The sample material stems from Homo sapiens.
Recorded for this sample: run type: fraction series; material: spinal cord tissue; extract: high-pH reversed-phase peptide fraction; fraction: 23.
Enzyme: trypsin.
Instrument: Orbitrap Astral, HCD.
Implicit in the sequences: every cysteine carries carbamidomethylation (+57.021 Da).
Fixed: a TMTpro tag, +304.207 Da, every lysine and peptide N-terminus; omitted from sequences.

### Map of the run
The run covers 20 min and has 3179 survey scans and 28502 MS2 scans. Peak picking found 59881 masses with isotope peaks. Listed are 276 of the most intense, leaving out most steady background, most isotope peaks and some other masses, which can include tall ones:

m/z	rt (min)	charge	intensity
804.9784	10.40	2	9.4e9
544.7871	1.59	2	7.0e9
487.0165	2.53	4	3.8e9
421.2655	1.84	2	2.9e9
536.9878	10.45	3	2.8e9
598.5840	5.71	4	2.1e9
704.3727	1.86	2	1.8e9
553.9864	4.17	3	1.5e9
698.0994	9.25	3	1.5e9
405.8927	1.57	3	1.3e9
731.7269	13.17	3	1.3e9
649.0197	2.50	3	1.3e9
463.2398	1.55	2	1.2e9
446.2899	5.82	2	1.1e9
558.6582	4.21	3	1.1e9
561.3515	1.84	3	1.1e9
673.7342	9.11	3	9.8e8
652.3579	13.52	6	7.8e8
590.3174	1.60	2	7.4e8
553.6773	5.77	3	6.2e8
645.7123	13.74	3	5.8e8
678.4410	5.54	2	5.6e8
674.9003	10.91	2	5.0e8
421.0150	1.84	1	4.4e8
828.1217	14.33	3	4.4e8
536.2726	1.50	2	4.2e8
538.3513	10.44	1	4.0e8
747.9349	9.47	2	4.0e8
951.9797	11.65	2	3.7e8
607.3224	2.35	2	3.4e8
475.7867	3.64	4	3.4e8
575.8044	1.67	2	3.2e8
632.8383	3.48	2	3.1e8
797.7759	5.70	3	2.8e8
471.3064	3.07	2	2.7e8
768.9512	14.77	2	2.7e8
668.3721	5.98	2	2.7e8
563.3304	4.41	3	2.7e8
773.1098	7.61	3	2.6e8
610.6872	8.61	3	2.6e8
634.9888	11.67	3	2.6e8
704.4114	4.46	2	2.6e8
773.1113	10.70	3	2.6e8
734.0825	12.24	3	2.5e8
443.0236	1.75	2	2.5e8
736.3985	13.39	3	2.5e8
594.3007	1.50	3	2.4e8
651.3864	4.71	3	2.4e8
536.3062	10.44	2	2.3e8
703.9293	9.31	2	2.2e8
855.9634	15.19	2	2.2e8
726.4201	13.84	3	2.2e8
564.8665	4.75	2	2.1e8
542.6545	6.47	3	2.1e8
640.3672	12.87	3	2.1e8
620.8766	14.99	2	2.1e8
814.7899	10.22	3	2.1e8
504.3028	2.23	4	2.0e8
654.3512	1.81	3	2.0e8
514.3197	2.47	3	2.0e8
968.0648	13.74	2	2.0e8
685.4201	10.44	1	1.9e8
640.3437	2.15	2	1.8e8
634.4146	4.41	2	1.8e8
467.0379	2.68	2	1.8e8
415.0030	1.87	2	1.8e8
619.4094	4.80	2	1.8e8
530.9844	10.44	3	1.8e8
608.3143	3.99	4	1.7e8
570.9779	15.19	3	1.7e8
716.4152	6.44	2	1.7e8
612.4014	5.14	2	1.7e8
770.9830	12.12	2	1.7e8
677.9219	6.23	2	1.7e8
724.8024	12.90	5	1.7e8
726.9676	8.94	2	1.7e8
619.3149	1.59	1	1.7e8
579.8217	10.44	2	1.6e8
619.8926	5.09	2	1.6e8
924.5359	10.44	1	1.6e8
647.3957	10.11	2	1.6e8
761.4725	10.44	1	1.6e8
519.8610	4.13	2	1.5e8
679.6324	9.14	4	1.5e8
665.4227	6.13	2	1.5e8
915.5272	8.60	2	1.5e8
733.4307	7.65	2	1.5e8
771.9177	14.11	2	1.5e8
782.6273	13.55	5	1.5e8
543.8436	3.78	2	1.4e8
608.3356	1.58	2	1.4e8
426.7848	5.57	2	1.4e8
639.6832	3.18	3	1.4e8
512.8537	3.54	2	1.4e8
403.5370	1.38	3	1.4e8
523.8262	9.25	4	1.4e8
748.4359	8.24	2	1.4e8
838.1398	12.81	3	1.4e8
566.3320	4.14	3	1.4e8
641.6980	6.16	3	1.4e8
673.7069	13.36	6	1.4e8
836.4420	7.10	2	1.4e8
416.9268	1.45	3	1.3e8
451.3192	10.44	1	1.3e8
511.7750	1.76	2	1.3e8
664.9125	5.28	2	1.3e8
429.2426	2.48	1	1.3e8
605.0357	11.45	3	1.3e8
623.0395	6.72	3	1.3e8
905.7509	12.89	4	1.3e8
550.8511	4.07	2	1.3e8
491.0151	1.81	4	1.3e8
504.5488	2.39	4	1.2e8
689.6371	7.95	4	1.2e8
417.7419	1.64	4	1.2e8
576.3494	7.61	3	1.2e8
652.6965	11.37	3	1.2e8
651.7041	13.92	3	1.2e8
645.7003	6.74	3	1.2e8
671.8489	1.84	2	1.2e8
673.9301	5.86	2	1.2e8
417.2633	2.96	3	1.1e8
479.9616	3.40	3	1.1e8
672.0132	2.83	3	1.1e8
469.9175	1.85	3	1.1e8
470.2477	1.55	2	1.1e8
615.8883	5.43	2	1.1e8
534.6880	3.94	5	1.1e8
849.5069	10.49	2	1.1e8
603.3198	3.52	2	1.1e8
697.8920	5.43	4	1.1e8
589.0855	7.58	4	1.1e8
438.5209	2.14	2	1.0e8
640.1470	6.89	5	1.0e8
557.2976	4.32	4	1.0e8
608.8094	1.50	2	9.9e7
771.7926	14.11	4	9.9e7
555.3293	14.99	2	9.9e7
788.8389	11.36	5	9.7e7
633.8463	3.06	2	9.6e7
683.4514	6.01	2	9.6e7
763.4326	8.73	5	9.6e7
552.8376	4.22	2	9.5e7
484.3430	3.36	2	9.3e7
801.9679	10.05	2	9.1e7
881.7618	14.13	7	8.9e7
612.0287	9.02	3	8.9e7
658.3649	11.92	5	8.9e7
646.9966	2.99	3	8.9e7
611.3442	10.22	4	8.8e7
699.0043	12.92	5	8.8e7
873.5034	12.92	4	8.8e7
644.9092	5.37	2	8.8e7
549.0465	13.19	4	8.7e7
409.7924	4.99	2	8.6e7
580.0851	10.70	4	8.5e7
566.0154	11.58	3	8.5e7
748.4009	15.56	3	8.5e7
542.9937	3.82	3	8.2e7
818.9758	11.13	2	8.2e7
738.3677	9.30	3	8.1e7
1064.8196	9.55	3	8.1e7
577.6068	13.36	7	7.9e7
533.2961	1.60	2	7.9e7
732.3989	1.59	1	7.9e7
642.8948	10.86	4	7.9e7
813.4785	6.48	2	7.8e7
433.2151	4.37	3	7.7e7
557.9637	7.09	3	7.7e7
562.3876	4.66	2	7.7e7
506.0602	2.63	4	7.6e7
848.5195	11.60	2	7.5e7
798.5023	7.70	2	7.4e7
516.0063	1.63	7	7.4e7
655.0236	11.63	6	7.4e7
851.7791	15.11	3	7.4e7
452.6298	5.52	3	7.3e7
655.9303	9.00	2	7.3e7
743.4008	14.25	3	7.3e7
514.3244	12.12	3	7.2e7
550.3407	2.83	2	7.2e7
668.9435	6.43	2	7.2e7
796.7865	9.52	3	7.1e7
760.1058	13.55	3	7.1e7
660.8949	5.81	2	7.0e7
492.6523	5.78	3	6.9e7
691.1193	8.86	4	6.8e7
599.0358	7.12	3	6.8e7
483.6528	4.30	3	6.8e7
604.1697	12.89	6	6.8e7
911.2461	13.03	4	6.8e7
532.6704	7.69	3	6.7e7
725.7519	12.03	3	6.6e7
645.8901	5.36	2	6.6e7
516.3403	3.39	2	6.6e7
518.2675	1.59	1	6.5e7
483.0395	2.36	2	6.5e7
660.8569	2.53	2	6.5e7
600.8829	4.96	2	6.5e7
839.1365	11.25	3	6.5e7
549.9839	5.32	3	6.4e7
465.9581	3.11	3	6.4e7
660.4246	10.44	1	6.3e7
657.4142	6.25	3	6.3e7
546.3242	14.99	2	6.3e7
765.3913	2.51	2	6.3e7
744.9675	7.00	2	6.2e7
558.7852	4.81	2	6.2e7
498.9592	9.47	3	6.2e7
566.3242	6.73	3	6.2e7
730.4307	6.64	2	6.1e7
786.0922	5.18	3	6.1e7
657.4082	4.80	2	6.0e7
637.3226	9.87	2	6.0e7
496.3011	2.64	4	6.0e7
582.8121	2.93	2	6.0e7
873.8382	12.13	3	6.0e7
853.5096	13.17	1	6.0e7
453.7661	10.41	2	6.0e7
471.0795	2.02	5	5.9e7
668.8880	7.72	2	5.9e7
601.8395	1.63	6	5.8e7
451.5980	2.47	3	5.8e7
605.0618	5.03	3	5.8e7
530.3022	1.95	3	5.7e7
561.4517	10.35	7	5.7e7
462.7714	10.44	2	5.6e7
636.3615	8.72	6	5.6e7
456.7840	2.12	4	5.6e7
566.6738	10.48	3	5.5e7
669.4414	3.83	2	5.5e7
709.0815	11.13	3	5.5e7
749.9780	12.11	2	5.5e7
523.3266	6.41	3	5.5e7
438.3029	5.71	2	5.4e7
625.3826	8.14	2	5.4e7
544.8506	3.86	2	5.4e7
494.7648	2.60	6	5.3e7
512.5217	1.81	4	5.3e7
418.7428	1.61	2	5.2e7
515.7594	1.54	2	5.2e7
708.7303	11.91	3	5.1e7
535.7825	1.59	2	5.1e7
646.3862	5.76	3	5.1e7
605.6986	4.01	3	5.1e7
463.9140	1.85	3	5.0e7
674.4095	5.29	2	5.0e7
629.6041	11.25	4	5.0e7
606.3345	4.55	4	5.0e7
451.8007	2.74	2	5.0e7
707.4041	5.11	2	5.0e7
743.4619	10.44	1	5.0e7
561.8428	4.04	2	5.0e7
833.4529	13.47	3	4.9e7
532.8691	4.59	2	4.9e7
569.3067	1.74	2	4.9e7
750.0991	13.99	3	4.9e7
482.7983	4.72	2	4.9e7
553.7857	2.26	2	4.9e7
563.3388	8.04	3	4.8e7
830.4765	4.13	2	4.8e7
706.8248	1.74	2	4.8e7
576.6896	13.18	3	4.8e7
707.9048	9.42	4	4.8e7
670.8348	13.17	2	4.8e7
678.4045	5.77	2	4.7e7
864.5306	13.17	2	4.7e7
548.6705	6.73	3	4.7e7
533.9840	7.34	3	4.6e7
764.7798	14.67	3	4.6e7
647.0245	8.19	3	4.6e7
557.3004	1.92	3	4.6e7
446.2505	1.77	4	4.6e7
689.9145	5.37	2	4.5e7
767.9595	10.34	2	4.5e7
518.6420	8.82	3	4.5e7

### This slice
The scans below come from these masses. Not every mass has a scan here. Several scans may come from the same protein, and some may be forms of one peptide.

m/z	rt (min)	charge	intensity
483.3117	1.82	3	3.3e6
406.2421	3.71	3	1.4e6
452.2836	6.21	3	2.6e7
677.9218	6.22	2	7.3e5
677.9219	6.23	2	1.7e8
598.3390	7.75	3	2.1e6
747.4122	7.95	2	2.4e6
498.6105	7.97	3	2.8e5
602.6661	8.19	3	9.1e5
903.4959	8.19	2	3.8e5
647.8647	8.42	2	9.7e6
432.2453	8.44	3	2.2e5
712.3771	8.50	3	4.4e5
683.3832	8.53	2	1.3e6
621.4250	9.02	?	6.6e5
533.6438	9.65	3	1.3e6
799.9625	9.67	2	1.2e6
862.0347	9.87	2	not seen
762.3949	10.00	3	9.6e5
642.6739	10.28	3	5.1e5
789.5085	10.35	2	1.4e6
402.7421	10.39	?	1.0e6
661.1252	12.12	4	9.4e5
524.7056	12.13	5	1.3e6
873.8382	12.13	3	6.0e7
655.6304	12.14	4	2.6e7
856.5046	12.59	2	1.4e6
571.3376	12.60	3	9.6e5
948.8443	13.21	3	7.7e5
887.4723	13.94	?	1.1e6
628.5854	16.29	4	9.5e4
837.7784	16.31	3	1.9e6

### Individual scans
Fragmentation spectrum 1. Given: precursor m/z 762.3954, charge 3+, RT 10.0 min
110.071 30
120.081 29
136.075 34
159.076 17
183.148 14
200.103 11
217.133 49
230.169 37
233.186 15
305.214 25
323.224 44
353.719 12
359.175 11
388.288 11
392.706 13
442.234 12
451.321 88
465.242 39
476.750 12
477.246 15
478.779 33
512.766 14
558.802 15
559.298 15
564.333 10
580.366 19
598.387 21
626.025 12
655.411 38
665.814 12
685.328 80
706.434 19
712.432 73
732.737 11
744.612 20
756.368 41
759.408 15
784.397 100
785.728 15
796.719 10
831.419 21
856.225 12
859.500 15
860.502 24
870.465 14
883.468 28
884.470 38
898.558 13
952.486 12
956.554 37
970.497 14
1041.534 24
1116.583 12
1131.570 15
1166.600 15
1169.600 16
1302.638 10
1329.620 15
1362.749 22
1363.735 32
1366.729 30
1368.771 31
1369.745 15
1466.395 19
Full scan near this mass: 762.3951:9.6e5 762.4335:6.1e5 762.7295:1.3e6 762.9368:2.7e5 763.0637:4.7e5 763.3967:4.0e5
Peptide candidates:
  CYGVVSAQCPFGGFK - secure
Protein: Aldehyde dehydrogenase 1A1 (ALDH1A1, P00352)
Assigned peaks: {"451.32": "y1 +K", "598.39": "y2 +F", "655.41": "y3 +G", "712.43": "y4 +G", "859.50": "y5 +F", "956.55": "y6 +P", "478.78": "y6²⁺", "1116.58": "y7 +C", "558.80": "y7²⁺", "465.24": "b1 +C", "685.33": "b3 +YG", "784.40": "b4 +V", "883.47": "b5 +V", "970.50": "b6 +S", "1041.53": "b7 +A", "1169.60": "b8 +Q", "1329.62": "b9 +C", "952.49": "b6-H2O", "159.08": "internal-SA", "200.10": "internal-AQ", "120.08": "F immonium", "136.08": "Y immonium", "305.21": "cleaved tag"}

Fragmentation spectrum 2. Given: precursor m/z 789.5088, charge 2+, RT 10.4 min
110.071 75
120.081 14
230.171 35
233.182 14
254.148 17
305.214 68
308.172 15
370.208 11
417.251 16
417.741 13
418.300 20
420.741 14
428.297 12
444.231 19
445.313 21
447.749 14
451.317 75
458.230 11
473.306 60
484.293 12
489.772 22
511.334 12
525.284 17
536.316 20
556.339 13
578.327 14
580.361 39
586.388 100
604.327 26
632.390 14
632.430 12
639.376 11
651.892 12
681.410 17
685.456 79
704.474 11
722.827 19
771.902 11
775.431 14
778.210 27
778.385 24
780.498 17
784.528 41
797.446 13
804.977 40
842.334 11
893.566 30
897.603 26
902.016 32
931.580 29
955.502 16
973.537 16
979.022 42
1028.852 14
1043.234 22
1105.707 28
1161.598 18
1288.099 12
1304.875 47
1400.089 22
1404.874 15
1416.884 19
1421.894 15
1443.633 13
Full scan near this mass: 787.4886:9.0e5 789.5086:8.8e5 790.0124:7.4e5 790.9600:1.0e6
Peptide candidates:
  PALVVLTEK - secure
Protein: Beta-1-syntrophin (SNTB1, Q13884)
Assigned peaks: {"451.32": "y1 +K", "580.36": "y2 +E", "681.41": "y3 +T", "893.57": "y5 +VL", "1105.71": "y7 +LV", "473.31": "b2 +PA", "586.39": "b3 +L", "685.46": "b4 +V", "784.53": "b5 +V", "897.60": "b6 +L", "445.31": "a2", "780.50": "parent-H2O²⁺", "305.21": "cleaved tag"}

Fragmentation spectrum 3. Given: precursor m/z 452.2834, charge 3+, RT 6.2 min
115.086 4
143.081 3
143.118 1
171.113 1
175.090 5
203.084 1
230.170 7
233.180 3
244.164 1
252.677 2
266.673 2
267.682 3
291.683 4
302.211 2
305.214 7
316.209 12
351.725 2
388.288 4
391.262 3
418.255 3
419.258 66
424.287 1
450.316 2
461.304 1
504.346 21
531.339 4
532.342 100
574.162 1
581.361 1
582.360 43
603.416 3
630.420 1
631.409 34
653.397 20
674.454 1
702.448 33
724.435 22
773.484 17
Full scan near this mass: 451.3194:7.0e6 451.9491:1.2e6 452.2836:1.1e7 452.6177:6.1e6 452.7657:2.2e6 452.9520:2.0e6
Peptide candidates:
  NIVAAMK - secure
Protein: Flavin reductase (NADPH) (BLVRB, P30043)
Assigned peaks: {"582.36": "y2 +MK", "291.68": "y2²⁺", "653.40": "y3 +A", "724.44": "y4 +A", "419.26": "b1 +N", "532.34": "b2 +I", "631.41": "b3 +V", "702.45": "b4 +A", "773.48": "b5 +A", "391.26": "a1", "504.35": "a2", "603.42": "a3", "674.45": "a4", "115.09": "internal-AA-CO", "143.08": "internal-AA", "143.12": "internal-VA-CO", "171.11": "internal-VA", "175.09": "internal-AM-CO", "203.08": "internal-AM", "305.21": "cleaved tag"}

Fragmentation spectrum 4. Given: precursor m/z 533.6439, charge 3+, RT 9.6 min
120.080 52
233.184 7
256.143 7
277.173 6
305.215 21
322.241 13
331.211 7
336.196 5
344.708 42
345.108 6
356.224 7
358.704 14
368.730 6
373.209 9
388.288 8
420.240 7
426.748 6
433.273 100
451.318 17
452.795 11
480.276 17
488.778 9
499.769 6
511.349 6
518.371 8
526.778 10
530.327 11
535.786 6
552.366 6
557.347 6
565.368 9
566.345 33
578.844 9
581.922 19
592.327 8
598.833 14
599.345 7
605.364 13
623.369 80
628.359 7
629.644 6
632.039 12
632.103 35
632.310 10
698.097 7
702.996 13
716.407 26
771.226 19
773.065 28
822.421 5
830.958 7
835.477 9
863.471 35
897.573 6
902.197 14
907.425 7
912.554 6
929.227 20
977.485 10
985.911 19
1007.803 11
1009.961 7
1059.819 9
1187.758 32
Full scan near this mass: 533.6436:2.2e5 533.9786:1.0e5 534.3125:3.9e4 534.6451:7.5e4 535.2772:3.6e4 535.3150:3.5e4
Peptide candidates:
  QPWFLGDK - secure
Protein: Glutathione S-transferase Mu 2 (GSTM2, P28161)
Assigned peaks: {"451.32": "y1 +K", "566.35": "y2 +D", "623.37": "y3 +G", "368.73": "y4²⁺ +L", "433.27": "b1 +Q", "530.33": "b2 +P", "716.41": "b3 +W", "863.47": "b4 +F", "605.36": "y3-H2O", "835.48": "a4", "120.08": "F immonium", "305.22": "cleaved tag"}

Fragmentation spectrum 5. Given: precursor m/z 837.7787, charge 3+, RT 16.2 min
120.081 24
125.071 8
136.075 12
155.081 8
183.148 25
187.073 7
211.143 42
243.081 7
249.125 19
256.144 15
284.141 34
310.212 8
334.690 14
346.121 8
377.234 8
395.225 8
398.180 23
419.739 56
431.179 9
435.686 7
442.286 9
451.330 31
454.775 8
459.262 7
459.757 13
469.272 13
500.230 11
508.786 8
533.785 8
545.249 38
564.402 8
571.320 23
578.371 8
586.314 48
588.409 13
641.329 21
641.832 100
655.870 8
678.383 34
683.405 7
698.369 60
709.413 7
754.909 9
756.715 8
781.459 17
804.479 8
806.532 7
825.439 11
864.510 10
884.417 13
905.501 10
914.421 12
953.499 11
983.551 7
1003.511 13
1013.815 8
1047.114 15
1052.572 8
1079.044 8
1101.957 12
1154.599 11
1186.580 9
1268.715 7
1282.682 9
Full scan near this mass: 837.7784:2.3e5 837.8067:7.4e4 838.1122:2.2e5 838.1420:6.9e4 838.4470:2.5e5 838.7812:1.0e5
Peptide candidates:
  HEPIGVCGQIIPWNFPLVM - secure
Protein: Aldehyde dehydrogenase 1A1 (ALDH1A1, P00352)
Assigned peaks: {"249.13": "y2 +VM", "459.26": "y4 +PL", "1003.51": "y8", "571.32": "b2 +HE", "334.69": "b3²⁺ +P", "781.46": "b4 +I", "419.74": "b5²⁺ +G", "469.27": "b6²⁺ +V", "1154.60": "b8 +CG", "641.83": "b9²⁺ +Q", "698.37": "b10²⁺ +I", "754.91": "b11²⁺ +I", "953.50": "b14²⁺ +PWN", "310.21": "internal-PLV", "398.18": "internal-PWN", "545.25": "internal-PWNF", "120.08": "F immonium"}

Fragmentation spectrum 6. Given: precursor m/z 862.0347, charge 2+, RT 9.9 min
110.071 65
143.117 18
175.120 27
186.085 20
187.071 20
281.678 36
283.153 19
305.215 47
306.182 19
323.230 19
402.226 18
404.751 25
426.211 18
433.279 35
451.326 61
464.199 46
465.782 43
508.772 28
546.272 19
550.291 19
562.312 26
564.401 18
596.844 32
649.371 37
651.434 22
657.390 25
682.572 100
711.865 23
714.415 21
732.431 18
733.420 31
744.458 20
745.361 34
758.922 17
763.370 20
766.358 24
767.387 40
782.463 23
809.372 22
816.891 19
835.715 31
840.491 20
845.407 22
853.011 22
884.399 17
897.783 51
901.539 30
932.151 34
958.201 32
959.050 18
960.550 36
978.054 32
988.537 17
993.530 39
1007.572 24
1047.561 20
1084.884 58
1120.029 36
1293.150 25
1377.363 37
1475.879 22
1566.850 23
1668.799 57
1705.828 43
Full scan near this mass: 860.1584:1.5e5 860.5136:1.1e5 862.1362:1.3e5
Peptide candidates:
  QELGGLGISIK - uncertain
Protein: Beta-1-syntrophin (SNTB1, Q13884), if the peptide is right
Assigned peaks: {"451.33": "y1 +K", "564.40": "y2 +I", "651.43": "y3 +S", "433.28": "b1 +Q", "562.31": "b2 +E", "732.43": "b4 +LG", "657.39": "b3-H2O", "714.42": "b4-H2O", "305.22": "cleaved tag"}

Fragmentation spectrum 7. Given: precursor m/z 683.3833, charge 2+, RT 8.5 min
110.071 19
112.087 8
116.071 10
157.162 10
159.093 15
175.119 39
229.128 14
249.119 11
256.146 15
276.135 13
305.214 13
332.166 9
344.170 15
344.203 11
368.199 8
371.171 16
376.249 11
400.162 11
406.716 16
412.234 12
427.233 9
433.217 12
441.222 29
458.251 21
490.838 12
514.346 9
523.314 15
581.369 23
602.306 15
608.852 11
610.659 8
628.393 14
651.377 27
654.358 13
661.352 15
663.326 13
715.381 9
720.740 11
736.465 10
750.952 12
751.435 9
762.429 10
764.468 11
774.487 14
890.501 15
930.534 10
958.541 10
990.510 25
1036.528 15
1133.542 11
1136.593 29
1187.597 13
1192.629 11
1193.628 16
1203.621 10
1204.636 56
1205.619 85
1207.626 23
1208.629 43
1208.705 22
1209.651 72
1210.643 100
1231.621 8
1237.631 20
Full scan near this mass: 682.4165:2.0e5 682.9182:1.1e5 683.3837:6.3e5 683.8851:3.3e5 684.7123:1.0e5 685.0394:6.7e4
Peptide candidates:
  AFQLGSPWR - uncertain
  AFQIGSPWR - uncertain
I/L variants: identical fragment masses.
Protein: Aldehyde dehydrogenase 1A1 (ALDH1A1, P00352) (or a close relative)
Assigned peaks for the first candidate: {"175.12": "y1 +R", "458.25": "y3 +PW", "602.31": "y5 +GS", "715.38": "y6 +L", "990.51": "y8 +FQ", "376.25": "b1 +A", "523.31": "b2 +F", "651.38": "b3 +Q", "764.47": "b4 +L", "344.17": "y2-NH3", "441.22": "y3-NH3", "890.50": "b6-H2O", "736.47": "a4", "371.17": "internal-SPW", "112.09": "R-NH3 immonium", "159.09": "W immonium", "305.21": "cleaved tag"}

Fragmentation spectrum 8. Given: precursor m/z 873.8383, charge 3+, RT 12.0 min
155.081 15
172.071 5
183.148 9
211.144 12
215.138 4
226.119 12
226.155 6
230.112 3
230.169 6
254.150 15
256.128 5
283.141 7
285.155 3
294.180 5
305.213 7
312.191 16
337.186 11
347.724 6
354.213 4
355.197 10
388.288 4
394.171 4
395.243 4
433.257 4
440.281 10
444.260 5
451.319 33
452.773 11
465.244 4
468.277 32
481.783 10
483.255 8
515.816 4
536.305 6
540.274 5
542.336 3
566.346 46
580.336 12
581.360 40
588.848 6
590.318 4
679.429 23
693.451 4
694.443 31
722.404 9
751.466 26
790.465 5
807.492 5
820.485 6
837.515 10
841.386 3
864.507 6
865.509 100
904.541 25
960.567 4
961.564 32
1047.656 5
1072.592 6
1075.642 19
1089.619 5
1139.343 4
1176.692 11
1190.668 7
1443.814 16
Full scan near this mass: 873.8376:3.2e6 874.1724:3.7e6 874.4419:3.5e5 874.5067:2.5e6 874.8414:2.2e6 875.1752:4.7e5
Peptide candidates:
  YILGNPLTPGVTQGPQIDK - secure
Protein: Aldehyde dehydrogenase 1A1 (ALDH1A1, P00352)
Assigned peaks: {"451.32": "y1 +K", "566.35": "y2 +D", "679.43": "y3 +I", "807.49": "y4 +Q", "904.54": "y5 +P", "452.77": "y5²⁺", "961.56": "y6 +G", "1089.62": "y7 +Q", "1190.67": "y8 +T", "1443.81": "y11 +PGV", "722.40": "y11²⁺", "468.28": "b1 +Y", "581.36": "b2 +I", "694.44": "b3 +L", "751.47": "b4 +G", "865.51": "b5 +N", "1075.64": "b7 +PL", "1176.69": "b8 +T", "790.47": "y4-NH3", "395.24": "y4-H2O²⁺", "444.26": "y5-NH3²⁺", "1072.59": "y7-NH3", "536.31": "y7-H2O²⁺", "440.28": "a1", "837.52": "a5", "1047.66": "a7", "155.08": "internal-PG", "172.07": "internal-GN", "183.15": "internal-PL-CO", "211.14": "internal-PL", "215.14": "internal-LT", "226.12": "internal-PQ", "230.11": "internal-TQ", "254.15": "internal-PGV", "256.13": "internal-TPG", "283.14": "internal-QGP", "285.16": "internal-LGN", "294.18": "internal-PLT-H2O", "312.19": "internal-PLT", "355.20": "internal-TPGV", "483.26": "internal-PGVTQ", "540.27": "internal-PGVTQG", "305.21": "cleaved tag"}

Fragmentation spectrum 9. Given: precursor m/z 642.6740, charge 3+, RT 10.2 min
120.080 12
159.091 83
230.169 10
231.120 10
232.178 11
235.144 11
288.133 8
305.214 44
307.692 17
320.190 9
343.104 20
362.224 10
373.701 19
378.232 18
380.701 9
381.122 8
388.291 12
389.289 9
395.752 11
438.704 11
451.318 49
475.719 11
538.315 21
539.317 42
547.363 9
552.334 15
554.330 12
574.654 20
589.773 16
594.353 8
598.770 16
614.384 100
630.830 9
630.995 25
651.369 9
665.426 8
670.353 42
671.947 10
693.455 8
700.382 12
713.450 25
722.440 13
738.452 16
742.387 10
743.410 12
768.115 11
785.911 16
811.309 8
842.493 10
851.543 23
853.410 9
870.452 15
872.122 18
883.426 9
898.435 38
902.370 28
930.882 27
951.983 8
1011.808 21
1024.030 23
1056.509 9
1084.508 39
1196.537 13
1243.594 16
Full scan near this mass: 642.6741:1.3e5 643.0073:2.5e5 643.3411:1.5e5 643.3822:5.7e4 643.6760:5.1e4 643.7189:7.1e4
Peptide candidates:
  SFMNNWEVYK - secure
Protein: ATP-dependent 6-phosphofructokinase, muscle type (PFKM, P08237)
Assigned peaks: {"451.32": "y1 +K", "614.38": "y2 +Y", "307.69": "y2²⁺", "713.45": "y3 +V", "842.49": "y4 +E", "539.32": "b2 +SF", "670.35": "b3 +M", "898.44": "b5 +NN", "1084.51": "b6 +W", "1196.54": "b7-NH3", "120.08": "F immonium", "159.09": "W immonium", "305.21": "cleaved tag"}

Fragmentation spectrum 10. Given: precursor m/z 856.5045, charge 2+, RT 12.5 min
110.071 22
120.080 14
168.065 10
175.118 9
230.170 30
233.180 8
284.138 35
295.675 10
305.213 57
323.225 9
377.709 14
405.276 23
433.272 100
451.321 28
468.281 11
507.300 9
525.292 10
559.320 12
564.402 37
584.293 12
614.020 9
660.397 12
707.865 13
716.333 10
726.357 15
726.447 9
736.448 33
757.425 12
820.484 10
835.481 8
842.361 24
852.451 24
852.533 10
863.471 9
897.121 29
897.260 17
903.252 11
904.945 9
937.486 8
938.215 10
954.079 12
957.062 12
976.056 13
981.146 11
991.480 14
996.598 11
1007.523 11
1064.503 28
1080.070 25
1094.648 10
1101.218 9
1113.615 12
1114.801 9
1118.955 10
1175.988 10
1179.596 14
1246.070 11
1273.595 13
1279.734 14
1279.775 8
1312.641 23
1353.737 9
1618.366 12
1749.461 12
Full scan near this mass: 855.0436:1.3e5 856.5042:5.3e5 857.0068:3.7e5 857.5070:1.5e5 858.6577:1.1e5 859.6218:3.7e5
Against scan 4, the neutral mass is about 113.08 Da heavier. The peaks in common include that scan's b1 and b4. Moved by the same mass: scan 4's y1 to 564.40 (y2 here), y3 to 736.45 (y4 here).
Peptide candidates:
  QPWFLGDKI - secure
Protein: Glutathione S-transferase Mu 2 (GSTM2, P28161)
Assigned peaks: {"564.40": "y2 +KI", "736.45": "y4 +GD", "996.60": "y6 +FL", "1279.73": "y8 +PW", "433.27": "b1 +Q", "863.47": "b4 +PWF", "405.28": "a1", "835.48": "a4", "716.33": "internal-PWFLGD", "120.08": "F immonium", "305.21": "cleaved tag"}

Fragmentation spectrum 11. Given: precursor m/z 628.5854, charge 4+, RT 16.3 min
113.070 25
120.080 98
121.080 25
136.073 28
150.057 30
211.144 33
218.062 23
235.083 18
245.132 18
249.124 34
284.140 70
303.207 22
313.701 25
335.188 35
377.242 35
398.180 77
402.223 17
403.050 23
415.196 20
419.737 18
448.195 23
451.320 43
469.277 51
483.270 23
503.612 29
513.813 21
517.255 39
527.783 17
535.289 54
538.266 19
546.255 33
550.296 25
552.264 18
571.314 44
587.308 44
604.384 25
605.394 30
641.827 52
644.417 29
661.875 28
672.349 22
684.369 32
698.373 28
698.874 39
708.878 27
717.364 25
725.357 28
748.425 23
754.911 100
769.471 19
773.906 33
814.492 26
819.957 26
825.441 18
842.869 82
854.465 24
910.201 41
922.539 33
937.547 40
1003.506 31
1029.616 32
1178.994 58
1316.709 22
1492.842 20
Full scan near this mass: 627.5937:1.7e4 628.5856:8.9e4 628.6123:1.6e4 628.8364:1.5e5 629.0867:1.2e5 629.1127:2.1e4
The same neutral mass as scan 5, at another charge and at about the same time. The peaks in common include that scan's b2, b5²⁺, b6²⁺, b9²⁺, b10²⁺, b11²⁺, y2 and y8.
Peptide candidates:
  HEPIGVCGQIIPWNFPLVM - probable
Protein: Aldehyde dehydrogenase 1A1 (ALDH1A1, P00352)
Assigned peaks: {"150.06": "y1 +M", "249.12": "y2 +V", "1003.51": "y8", "571.31": "b2 +HE", "419.74": "b5²⁺ +PIG", "937.55": "b6 +V", "469.28": "b6²⁺", "641.83": "b9²⁺ +CGQ", "698.37": "b10²⁺ +I", "754.91": "b11²⁺ +I", "398.18": "internal-PWN", "448.20": "internal-WNF", "120.08": "F immonium", "698.87": "b10²⁺ isotope"}

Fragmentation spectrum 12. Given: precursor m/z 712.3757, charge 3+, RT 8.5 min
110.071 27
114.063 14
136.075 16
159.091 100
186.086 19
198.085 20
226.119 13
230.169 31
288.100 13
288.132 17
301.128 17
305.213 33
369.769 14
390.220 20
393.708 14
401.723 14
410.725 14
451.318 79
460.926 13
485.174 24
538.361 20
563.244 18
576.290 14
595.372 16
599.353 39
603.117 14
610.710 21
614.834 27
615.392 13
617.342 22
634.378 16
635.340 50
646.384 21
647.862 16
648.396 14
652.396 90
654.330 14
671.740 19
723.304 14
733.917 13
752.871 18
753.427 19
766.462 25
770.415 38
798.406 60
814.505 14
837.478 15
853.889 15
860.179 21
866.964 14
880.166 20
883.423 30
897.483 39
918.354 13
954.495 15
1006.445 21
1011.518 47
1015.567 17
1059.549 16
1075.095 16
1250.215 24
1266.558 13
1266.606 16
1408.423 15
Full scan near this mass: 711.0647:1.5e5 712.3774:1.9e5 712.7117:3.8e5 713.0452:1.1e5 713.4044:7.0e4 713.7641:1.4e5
Peptide candidates:
  GWSYVGGWTGQGGSK - secure
Protein: ATP-dependent 6-phosphofructokinase, muscle type (PFKM, P08237)
Assigned peaks: {"451.32": "y1 +K", "538.36": "y2 +S", "595.37": "y3 +G", "652.40": "y4 +G", "837.48": "y6 +GQ", "635.34": "b3 +GWS", "798.41": "b4 +Y", "897.48": "b5 +V", "954.50": "b6 +G", "1011.52": "b7 +G", "634.38": "y4-H2O", "410.73": "y6-NH3²⁺", "617.34": "b3-H2O", "770.42": "a4", "301.13": "internal-GGW", "136.08": "Y immonium", "159.09": "W immonium", "305.21": "cleaved tag"}

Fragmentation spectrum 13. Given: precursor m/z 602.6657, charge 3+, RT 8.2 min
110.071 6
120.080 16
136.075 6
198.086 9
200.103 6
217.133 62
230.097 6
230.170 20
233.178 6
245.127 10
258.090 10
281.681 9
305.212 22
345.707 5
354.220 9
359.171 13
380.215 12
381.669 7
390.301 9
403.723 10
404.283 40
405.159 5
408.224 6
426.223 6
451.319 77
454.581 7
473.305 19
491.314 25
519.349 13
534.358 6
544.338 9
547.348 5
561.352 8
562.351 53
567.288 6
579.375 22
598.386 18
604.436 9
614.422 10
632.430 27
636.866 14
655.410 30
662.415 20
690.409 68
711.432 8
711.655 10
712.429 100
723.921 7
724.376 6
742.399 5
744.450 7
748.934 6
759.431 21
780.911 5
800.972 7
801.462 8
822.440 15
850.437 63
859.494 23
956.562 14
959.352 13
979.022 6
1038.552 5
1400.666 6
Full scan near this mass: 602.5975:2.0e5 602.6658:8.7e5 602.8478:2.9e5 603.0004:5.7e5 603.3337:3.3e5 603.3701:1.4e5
Against scan 1, this peptide measures about 479.19 Da lighter. The peaks in common include scan 1's y1, y2, y3, y4 and y5. Shifted by that mass: scan 1's b5 to 404.28 (b1 here), b6 to 491.31 (b2 here), b7 to 562.35 (b3 here), b8 to 690.41 (b4 here), b9 to 850.44 (b5 here).
Peptide candidates:
  VSAQCPFGGFK - secure
Protein: Aldehyde dehydrogenase 1A1 (ALDH1A1, P00352)
Assigned peaks: {"451.32": "y1 +K", "598.39": "y2 +F", "655.41": "y3 +G", "712.43": "y4 +G", "859.49": "y5 +F", "404.28": "b1 +V", "491.31": "b2 +S", "562.35": "b3 +A", "690.41": "b4 +Q", "850.44": "b5 +C", "473.31": "b2-H2O", "544.34": "b3-H2O", "534.36": "a3", "662.42": "a4", "822.44": "a5", "200.10": "internal-AQ", "217.13": "internal-PF-CO", "230.10": "internal-CP-CO", "245.13": "internal-PF", "258.09": "internal-CP", "359.17": "internal-PFGG", "405.16": "internal-CPF", "120.08": "F immonium", "305.21": "cleaved tag"}

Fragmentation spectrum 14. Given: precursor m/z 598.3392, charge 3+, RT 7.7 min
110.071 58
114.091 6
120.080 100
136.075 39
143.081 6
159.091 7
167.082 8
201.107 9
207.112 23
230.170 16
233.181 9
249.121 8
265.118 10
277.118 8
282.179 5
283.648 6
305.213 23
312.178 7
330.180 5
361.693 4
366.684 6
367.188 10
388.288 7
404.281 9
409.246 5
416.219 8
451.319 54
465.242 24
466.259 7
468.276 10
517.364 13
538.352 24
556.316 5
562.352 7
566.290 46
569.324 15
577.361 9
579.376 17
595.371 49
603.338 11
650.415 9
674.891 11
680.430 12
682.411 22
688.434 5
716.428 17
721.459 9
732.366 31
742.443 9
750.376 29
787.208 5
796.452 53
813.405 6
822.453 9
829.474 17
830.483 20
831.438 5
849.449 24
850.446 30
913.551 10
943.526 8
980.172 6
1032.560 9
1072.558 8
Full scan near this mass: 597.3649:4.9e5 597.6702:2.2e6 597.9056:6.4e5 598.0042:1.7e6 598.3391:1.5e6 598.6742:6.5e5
Peptide candidates:
  YTLNFEAAQK - secure
Protein: Versican core protein (VCAN, P13611)
Assigned peaks: {"451.32": "y1 +K", "579.38": "y2 +Q", "650.42": "y3 +A", "721.46": "y4 +A", "556.32": "y7²⁺ +NFE", "468.28": "b1 +Y", "569.32": "b2 +T", "682.41": "b3 +L", "796.45": "b4 +N", "943.53": "b5 +F", "1072.56": "b6 +E", "562.35": "y2-NH3", "120.08": "F immonium", "136.08": "Y immonium", "305.21": "cleaved tag"}

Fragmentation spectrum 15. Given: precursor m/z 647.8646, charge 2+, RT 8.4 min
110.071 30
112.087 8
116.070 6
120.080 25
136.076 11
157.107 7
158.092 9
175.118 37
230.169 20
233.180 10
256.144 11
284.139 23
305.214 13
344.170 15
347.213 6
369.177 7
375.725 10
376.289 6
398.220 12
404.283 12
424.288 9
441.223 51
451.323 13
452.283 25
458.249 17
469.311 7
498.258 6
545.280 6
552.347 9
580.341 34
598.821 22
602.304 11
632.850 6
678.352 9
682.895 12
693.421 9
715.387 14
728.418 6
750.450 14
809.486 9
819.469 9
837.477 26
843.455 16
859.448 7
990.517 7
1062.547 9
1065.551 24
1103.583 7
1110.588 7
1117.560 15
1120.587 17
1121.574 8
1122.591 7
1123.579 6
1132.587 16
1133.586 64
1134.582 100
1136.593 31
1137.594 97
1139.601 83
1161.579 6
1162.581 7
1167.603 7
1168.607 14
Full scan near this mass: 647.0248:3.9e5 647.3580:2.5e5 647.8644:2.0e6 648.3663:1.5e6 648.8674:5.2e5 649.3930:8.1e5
Peptide candidates:
  FQLGSPWR - uncertain
  FQIGSPWR - uncertain
I/L variants: identical fragment masses.
Protein: Aldehyde dehydrogenase 1A1 (ALDH1A1, P00352) (or a close relative)
Assigned peaks for the first candidate: {"175.12": "y1 +R", "458.25": "y3 +PW", "545.28": "y4 +S", "602.30": "y5 +G", "715.39": "y6 +L", "843.46": "y7 +Q", "452.28": "b1 +F", "580.34": "b2 +Q", "693.42": "b3 +L", "750.45": "b4 +G", "837.48": "b5 +S", "157.11": "y1-H2O", "158.09": "y1-NH3", "344.17": "y2-NH3", "441.22": "y3-NH3", "819.47": "b5-H2O", "1103.58": "b7-NH3", "424.29": "a1", "552.35": "a2", "809.49": "a5", "112.09": "R-NH3 immonium", "120.08": "F immonium", "305.21": "cleaved tag"}

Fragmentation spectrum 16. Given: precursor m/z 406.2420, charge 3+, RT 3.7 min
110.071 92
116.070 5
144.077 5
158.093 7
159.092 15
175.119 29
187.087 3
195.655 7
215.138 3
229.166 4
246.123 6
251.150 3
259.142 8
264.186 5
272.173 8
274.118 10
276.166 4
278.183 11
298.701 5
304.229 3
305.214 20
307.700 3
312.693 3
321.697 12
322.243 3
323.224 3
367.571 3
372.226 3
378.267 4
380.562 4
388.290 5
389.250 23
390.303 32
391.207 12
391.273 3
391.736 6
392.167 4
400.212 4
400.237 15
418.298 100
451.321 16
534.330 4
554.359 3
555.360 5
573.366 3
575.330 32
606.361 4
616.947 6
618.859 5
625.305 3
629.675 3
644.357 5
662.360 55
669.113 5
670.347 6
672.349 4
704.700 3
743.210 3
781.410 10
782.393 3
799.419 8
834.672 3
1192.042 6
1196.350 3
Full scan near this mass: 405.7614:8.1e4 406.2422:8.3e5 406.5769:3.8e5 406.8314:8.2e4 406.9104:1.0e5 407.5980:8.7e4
Peptide candidates:
  LHSWITR - uncertain
  IHSWLTR - uncertain
I/L variants: identical fragment masses.
Protein: Dystrophin (DMD, P11532) (or a close relative)
Assigned peaks for the first candidate: {"175.12": "y1 +R", "276.17": "y2 +T", "389.25": "y3 +I", "575.33": "y4 +W", "662.36": "y5 +S", "799.42": "y6 +H", "400.21": "y6²⁺", "418.30": "b1 +L", "555.36": "b2 +H", "278.18": "b2²⁺", "321.70": "b3²⁺ +S", "158.09": "y1-NH3", "259.14": "y2-NH3", "372.23": "y3-NH3", "644.36": "y5-H2O", "781.41": "y6-H2O", "782.39": "y6-NH3", "391.21": "y6-H2O²⁺", "312.69": "b3-H2O²⁺", "390.30": "a1", "400.24": "parent-H2O³⁺", "215.14": "internal-IT", "246.12": "internal-SW-CO", "274.12": "internal-SW", "110.07": "H immonium", "159.09": "W immonium", "305.21": "cleaved tag"}

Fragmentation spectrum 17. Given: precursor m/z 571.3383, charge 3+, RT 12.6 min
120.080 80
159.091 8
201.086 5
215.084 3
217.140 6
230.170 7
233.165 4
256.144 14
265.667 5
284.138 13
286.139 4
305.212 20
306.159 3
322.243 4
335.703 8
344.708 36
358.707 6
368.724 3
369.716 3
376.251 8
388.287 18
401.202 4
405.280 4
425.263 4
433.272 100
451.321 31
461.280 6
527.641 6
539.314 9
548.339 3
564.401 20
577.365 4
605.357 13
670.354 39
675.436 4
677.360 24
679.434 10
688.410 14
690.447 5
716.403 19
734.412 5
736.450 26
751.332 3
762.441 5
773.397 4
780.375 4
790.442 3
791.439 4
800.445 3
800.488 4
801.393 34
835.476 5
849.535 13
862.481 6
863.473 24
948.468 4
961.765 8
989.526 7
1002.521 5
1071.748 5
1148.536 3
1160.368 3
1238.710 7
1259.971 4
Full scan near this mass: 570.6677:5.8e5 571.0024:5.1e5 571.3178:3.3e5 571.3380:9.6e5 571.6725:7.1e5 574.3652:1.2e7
Same neutral mass as scan 10, in a different charge state and at about the same time. Shared peaks include that scan's b1, b4, y2 and y4.
Peptide candidates:
  QPWFLGDKI - secure
Protein: Glutathione S-transferase Mu 2 (GSTM2, P28161)
Assigned peaks: {"564.40": "y2 +KI", "679.43": "y3 +D", "736.45": "y4 +G", "849.54": "y5 +L", "433.27": "b1 +Q", "716.40": "b3 +PW", "863.47": "b4 +F", "405.28": "a1", "688.41": "a3", "835.48": "a4", "256.14": "internal-PW-CO", "284.14": "internal-PW", "286.14": "internal-LGD", "548.34": "internal-DK", "605.36": "internal-GDK", "120.08": "F immonium", "159.09": "W immonium", "305.21": "cleaved tag"}

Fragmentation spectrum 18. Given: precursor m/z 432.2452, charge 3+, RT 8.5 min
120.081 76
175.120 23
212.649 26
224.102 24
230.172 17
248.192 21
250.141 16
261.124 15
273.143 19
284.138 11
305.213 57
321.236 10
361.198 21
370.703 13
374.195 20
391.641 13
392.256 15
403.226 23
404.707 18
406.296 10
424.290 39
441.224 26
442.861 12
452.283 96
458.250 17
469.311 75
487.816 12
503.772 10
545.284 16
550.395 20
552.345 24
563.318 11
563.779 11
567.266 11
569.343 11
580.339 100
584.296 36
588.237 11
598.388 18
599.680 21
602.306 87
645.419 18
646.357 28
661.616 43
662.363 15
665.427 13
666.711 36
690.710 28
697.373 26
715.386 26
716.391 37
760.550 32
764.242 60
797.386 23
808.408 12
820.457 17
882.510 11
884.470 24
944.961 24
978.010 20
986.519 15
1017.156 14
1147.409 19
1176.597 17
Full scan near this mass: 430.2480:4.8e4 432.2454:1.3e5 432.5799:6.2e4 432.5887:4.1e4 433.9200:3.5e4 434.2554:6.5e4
Peptide candidates:
  FQLGSPWR - uncertain
  FQIGSPWR - uncertain
I/L variants: identical fragment masses.
Protein: Aldehyde dehydrogenase 1A1 (ALDH1A1, P00352) (or a close relative)
Assigned peaks for the first candidate: {"175.12": "y1 +R", "361.20": "y2 +W", "458.25": "y3 +P", "545.28": "y4 +S", "273.14": "y4²⁺", "602.31": "y5 +G", "715.39": "y6 +L", "452.28": "b1 +F", "580.34": "b2 +Q", "441.22": "y3-NH3", "584.30": "y5-H2O", "697.37": "y6-H2O", "563.32": "b2-NH3", "820.46": "b5-NH3", "424.29": "a1", "552.35": "a2", "665.43": "a3", "284.14": "internal-PW", "120.08": "F immonium", "305.21": "cleaved tag"}

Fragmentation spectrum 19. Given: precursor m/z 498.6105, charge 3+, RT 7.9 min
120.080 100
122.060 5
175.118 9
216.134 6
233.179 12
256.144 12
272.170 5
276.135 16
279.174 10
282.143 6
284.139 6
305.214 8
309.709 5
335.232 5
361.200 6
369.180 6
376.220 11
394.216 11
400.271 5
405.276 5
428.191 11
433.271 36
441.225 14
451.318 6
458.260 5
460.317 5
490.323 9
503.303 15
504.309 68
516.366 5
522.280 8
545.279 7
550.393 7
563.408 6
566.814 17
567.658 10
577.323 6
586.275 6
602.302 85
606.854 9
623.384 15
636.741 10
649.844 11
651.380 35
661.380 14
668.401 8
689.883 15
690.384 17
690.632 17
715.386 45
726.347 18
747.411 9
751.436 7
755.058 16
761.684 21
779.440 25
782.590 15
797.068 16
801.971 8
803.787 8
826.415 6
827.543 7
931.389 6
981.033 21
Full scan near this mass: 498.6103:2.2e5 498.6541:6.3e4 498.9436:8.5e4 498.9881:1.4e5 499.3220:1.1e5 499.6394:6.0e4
Peptide candidates:
  QAFQIGSPWR - secure
Protein: Aldehyde dehydrogenase 1A1 (ALDH1A1, P00352)
Assigned peaks: {"175.12": "y1 +R", "361.20": "y2 +W", "458.26": "y3 +P", "545.28": "y4 +S", "602.30": "y5 +G", "715.39": "y6 +I", "433.27": "b1 +Q", "504.31": "b2 +A", "651.38": "b3 +F", "779.44": "b4 +Q", "441.23": "y3-NH3", "826.42": "y7-NH3", "522.28": "y9-H2O²⁺", "405.28": "a1", "623.38": "a3", "751.44": "a4", "747.41": "parent²⁺", "256.14": "internal-PW-CO", "276.14": "internal-FQ", "284.14": "internal-PW", "428.19": "internal-GSPW", "120.08": "F immonium", "305.21": "cleaved tag"}

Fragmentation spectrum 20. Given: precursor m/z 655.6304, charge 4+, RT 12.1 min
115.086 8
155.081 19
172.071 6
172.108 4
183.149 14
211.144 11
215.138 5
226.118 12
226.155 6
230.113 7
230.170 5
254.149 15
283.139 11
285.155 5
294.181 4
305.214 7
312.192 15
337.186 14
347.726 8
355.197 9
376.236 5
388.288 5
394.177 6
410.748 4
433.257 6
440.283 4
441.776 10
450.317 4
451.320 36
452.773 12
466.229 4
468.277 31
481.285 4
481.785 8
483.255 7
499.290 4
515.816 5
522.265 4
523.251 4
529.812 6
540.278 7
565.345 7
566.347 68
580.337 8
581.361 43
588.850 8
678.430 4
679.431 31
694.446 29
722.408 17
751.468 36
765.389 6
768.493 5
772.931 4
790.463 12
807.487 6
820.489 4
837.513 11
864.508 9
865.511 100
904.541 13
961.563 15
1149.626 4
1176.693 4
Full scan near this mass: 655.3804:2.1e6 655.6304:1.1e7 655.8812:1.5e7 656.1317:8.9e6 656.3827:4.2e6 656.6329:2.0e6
Same neutral mass as scan 8, in a different charge state and at about the same time. Shared peaks include that scan's y1, y2, y3, y4, y5, y5²⁺, y6 and y11²⁺.
Peptide candidates:
  YILGNPLTPGVTQGPQIDK - secure
Protein: Aldehyde dehydrogenase 1A1 (ALDH1A1, P00352)
Assigned peaks: {"451.32": "y1 +K", "566.35": "y2 +D", "679.43": "y3 +I", "807.49": "y4 +Q", "904.54": "y5 +P", "452.77": "y5²⁺", "961.56": "y6 +G", "481.29": "y6²⁺", "722.41": "y11²⁺", "772.93": "y12²⁺ +T", "468.28": "b1 +Y", "581.36": "b2 +I", "694.45": "b3 +L", "751.47": "b4 +G", "865.51": "b5 +N", "1176.69": "b8 +PLT", "790.46": "y4-NH3", "440.28": "a1", "837.51": "a5", "155.08": "internal-PG", "172.07": "internal-GN", "183.15": "internal-PL-CO", "211.14": "internal-PL", "215.14": "internal-LT", "226.12": "internal-PQ", "230.11": "internal-TQ", "254.15": "internal-PGV", "283.14": "internal-QGP", "285.16": "internal-LGN", "294.18": "internal-PLT-H2O", "312.19": "internal-PLT", "355.20": "internal-TPGV", "483.26": "internal-PGVTQ", "540.28": "internal-PGVTQG", "305.21": "cleaved tag"}

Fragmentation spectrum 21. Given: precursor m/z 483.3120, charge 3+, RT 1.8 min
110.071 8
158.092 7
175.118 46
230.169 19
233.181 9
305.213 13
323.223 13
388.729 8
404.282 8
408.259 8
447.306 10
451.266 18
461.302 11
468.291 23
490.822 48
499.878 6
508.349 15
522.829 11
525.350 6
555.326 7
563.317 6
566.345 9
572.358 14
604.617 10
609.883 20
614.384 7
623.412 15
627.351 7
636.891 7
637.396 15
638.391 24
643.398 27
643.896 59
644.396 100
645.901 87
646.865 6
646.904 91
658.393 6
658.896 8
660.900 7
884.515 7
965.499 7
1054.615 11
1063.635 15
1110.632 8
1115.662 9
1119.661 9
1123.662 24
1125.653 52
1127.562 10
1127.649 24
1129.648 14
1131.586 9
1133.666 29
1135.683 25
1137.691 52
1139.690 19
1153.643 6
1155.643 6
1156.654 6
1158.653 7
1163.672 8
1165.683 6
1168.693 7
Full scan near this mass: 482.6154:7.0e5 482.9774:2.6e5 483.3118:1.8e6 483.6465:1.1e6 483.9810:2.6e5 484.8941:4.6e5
Peptide candidates:
  VGKSPPVR - secure
Protein: Versican core protein (VCAN, P13611)
Assigned peaks: {"175.12": "y1 +R", "468.29": "y4 +PPV", "555.33": "y5 +S", "522.83": "y7²⁺ +GK", "404.28": "b1 +V", "461.30": "b2 +G", "447.31": "b3²⁺ +K", "490.82": "b4²⁺ +S", "158.09": "y1-NH3", "451.27": "y4-NH3", "305.21": "cleaved tag"}

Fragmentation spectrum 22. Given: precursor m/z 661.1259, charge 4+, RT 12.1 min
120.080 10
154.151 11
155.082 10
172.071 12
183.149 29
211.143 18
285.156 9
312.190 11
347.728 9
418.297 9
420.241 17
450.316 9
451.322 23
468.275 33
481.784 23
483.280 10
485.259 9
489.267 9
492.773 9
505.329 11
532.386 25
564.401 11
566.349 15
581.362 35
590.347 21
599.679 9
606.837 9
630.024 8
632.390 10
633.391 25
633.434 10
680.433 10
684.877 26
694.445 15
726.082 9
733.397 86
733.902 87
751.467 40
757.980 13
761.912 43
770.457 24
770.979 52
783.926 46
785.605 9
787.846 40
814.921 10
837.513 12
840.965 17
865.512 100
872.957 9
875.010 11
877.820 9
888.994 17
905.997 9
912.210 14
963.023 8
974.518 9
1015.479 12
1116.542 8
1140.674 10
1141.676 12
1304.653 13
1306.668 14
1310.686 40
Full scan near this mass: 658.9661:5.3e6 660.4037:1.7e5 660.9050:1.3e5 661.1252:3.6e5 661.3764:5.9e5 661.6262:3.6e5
Relative to scan 8, the neutral mass is about 21.98 Da heavier. Shared peaks include that scan's b1, b2, b3, b4, b5 and y1. Moved by the same mass, divided by the ion's charge: scan 8's y11²⁺ to 733.40.
Peptide candidates:
  YILGNPLTPGVTQGPQIDK with a sodium ion in place of a proton (+21.982 Da) (unlocalised) - probable
Protein: Aldehyde dehydrogenase 1A1 (ALDH1A1, P00352)
Assigned peaks: {"451.32": "y1 +K", "606.84": "y8²⁺", "684.88": "y10²⁺ +GV", "733.40": "y11²⁺ +P", "783.93": "y12²⁺ +T", "888.99": "y14²⁺ +PL", "974.52": "y16²⁺ +GN", "468.28": "b1 +Y", "581.36": "b2 +I", "694.45": "b3 +L", "751.47": "b4 +G", "865.51": "b5 +N", "837.51": "a5", "285.16": "internal-LGN", "312.19": "internal-PLT", "733.90": "y11²⁺ isotope"}

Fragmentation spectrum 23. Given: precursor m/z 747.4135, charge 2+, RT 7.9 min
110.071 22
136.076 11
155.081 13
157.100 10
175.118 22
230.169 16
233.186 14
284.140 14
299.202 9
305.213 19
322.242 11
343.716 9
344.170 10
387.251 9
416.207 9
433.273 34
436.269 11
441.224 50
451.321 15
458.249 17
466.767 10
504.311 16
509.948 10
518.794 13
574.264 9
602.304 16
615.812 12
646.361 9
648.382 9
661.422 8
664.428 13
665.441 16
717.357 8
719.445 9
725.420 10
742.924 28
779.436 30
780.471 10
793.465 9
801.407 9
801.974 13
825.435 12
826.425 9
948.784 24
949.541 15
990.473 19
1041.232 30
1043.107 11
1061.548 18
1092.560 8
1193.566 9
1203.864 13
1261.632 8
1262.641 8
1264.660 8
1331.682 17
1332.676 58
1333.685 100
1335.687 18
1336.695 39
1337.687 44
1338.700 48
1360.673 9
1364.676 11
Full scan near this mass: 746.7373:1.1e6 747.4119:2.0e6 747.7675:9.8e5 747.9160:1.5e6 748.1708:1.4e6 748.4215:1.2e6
Same neutral mass as scan 19, in a different charge state and at about the same time. Shared peaks include that scan's b1, b2, b4, y1, y3 and y5.
Peptide candidates:
  QAFQIGSPWR - secure
Protein: Aldehyde dehydrogenase 1A1 (ALDH1A1, P00352)
Assigned peaks: {"175.12": "y1 +R", "458.25": "y3 +PW", "602.30": "y5 +GS", "1061.55": "y9", "433.27": "b1 +Q", "504.31": "b2 +A", "779.44": "b4 +FQ", "949.54": "b6 +IG", "344.17": "y2-NH3", "441.22": "y3-NH3", "825.44": "y7-H2O", "826.43": "y7-NH3", "305.21": "cleaved tag"}

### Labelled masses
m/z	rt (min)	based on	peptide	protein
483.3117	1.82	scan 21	VGKSPPVR	VCAN
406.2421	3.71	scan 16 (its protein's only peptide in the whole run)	LHSWITR (I or L uncertain)	DMD (or a close relative) (rests on one peptide)
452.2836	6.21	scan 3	NIVAAMK	BLVRB
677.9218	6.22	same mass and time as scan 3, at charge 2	NIVAAMK	BLVRB
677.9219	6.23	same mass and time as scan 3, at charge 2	NIVAAMK	BLVRB
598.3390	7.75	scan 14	YTLNFEAAQK	VCAN
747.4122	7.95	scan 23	QAFQIGSPWR	ALDH1A1
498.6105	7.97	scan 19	QAFQIGSPWR	ALDH1A1
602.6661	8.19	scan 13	VSAQCPFGGFK	ALDH1A1
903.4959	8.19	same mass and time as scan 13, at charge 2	VSAQCPFGGFK	ALDH1A1
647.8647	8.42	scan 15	FQLGSPWR (I or L uncertain)	ALDH1A1 (or a close relative)
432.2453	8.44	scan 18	FQLGSPWR (I or L uncertain)	ALDH1A1 (or a close relative)
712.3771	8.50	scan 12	GWSYVGGWTGQGGSK	PFKM
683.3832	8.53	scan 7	AFQLGSPWR (I or L uncertain)	ALDH1A1 (or a close relative)
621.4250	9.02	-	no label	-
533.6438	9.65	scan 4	QPWFLGDK	GSTM2
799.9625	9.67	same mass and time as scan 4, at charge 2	QPWFLGDK	GSTM2
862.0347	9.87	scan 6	QELGGLGISIK (uncertain)	SNTB1, if the peptide is right
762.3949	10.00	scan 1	CYGVVSAQCPFGGFK	ALDH1A1
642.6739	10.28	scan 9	SFMNNWEVYK	PFKM
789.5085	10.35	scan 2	PALVVLTEK	SNTB1
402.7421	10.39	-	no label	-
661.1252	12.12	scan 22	YILGNPLTPGVTQGPQIDK + a sodium ion in place of a proton (+21.982 Da) (site open)	ALDH1A1
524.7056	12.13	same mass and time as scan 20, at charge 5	YILGNPLTPGVTQGPQIDK	ALDH1A1
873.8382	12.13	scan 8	YILGNPLTPGVTQGPQIDK	ALDH1A1
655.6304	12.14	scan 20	YILGNPLTPGVTQGPQIDK	ALDH1A1
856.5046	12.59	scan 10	QPWFLGDKI	GSTM2
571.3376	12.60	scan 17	QPWFLGDKI	GSTM2
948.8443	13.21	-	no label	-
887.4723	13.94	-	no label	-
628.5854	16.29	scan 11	HEPIGVCGQIIPWNFPLVM	ALDH1A1
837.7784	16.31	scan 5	HEPIGVCGQIIPWNFPLVM	ALDH1A1

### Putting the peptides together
- Scans 1, 5, 7, 8, 11, 13, 15, 18, 19, 20, 22 and 23: 7 peptides of Aldehyde dehydrogenase 1A1 (ALDH1A1, P00352). These scans cover residues 69-78, 157-175, 330-348 and 456-470 of its 501 residues. 2 of the peptides could also come from a close relative.
- Scans 4, 10 and 17: 2 peptides of Glutathione S-transferase Mu 2 (GSTM2, P28161). These scans cover residues 145-153 of its 218 residues.
- Scans 9 and 12: 2 peptides of ATP-dependent 6-phosphofructokinase, muscle type (PFKM, P08237). These scans cover residues 377-386 and 452-466 of its 780 residues.
- Scans 14 and 21: 2 peptides of Versican core protein (VCAN, P13611). These scans cover residues 26-33 and 161-170 of its 3396 residues.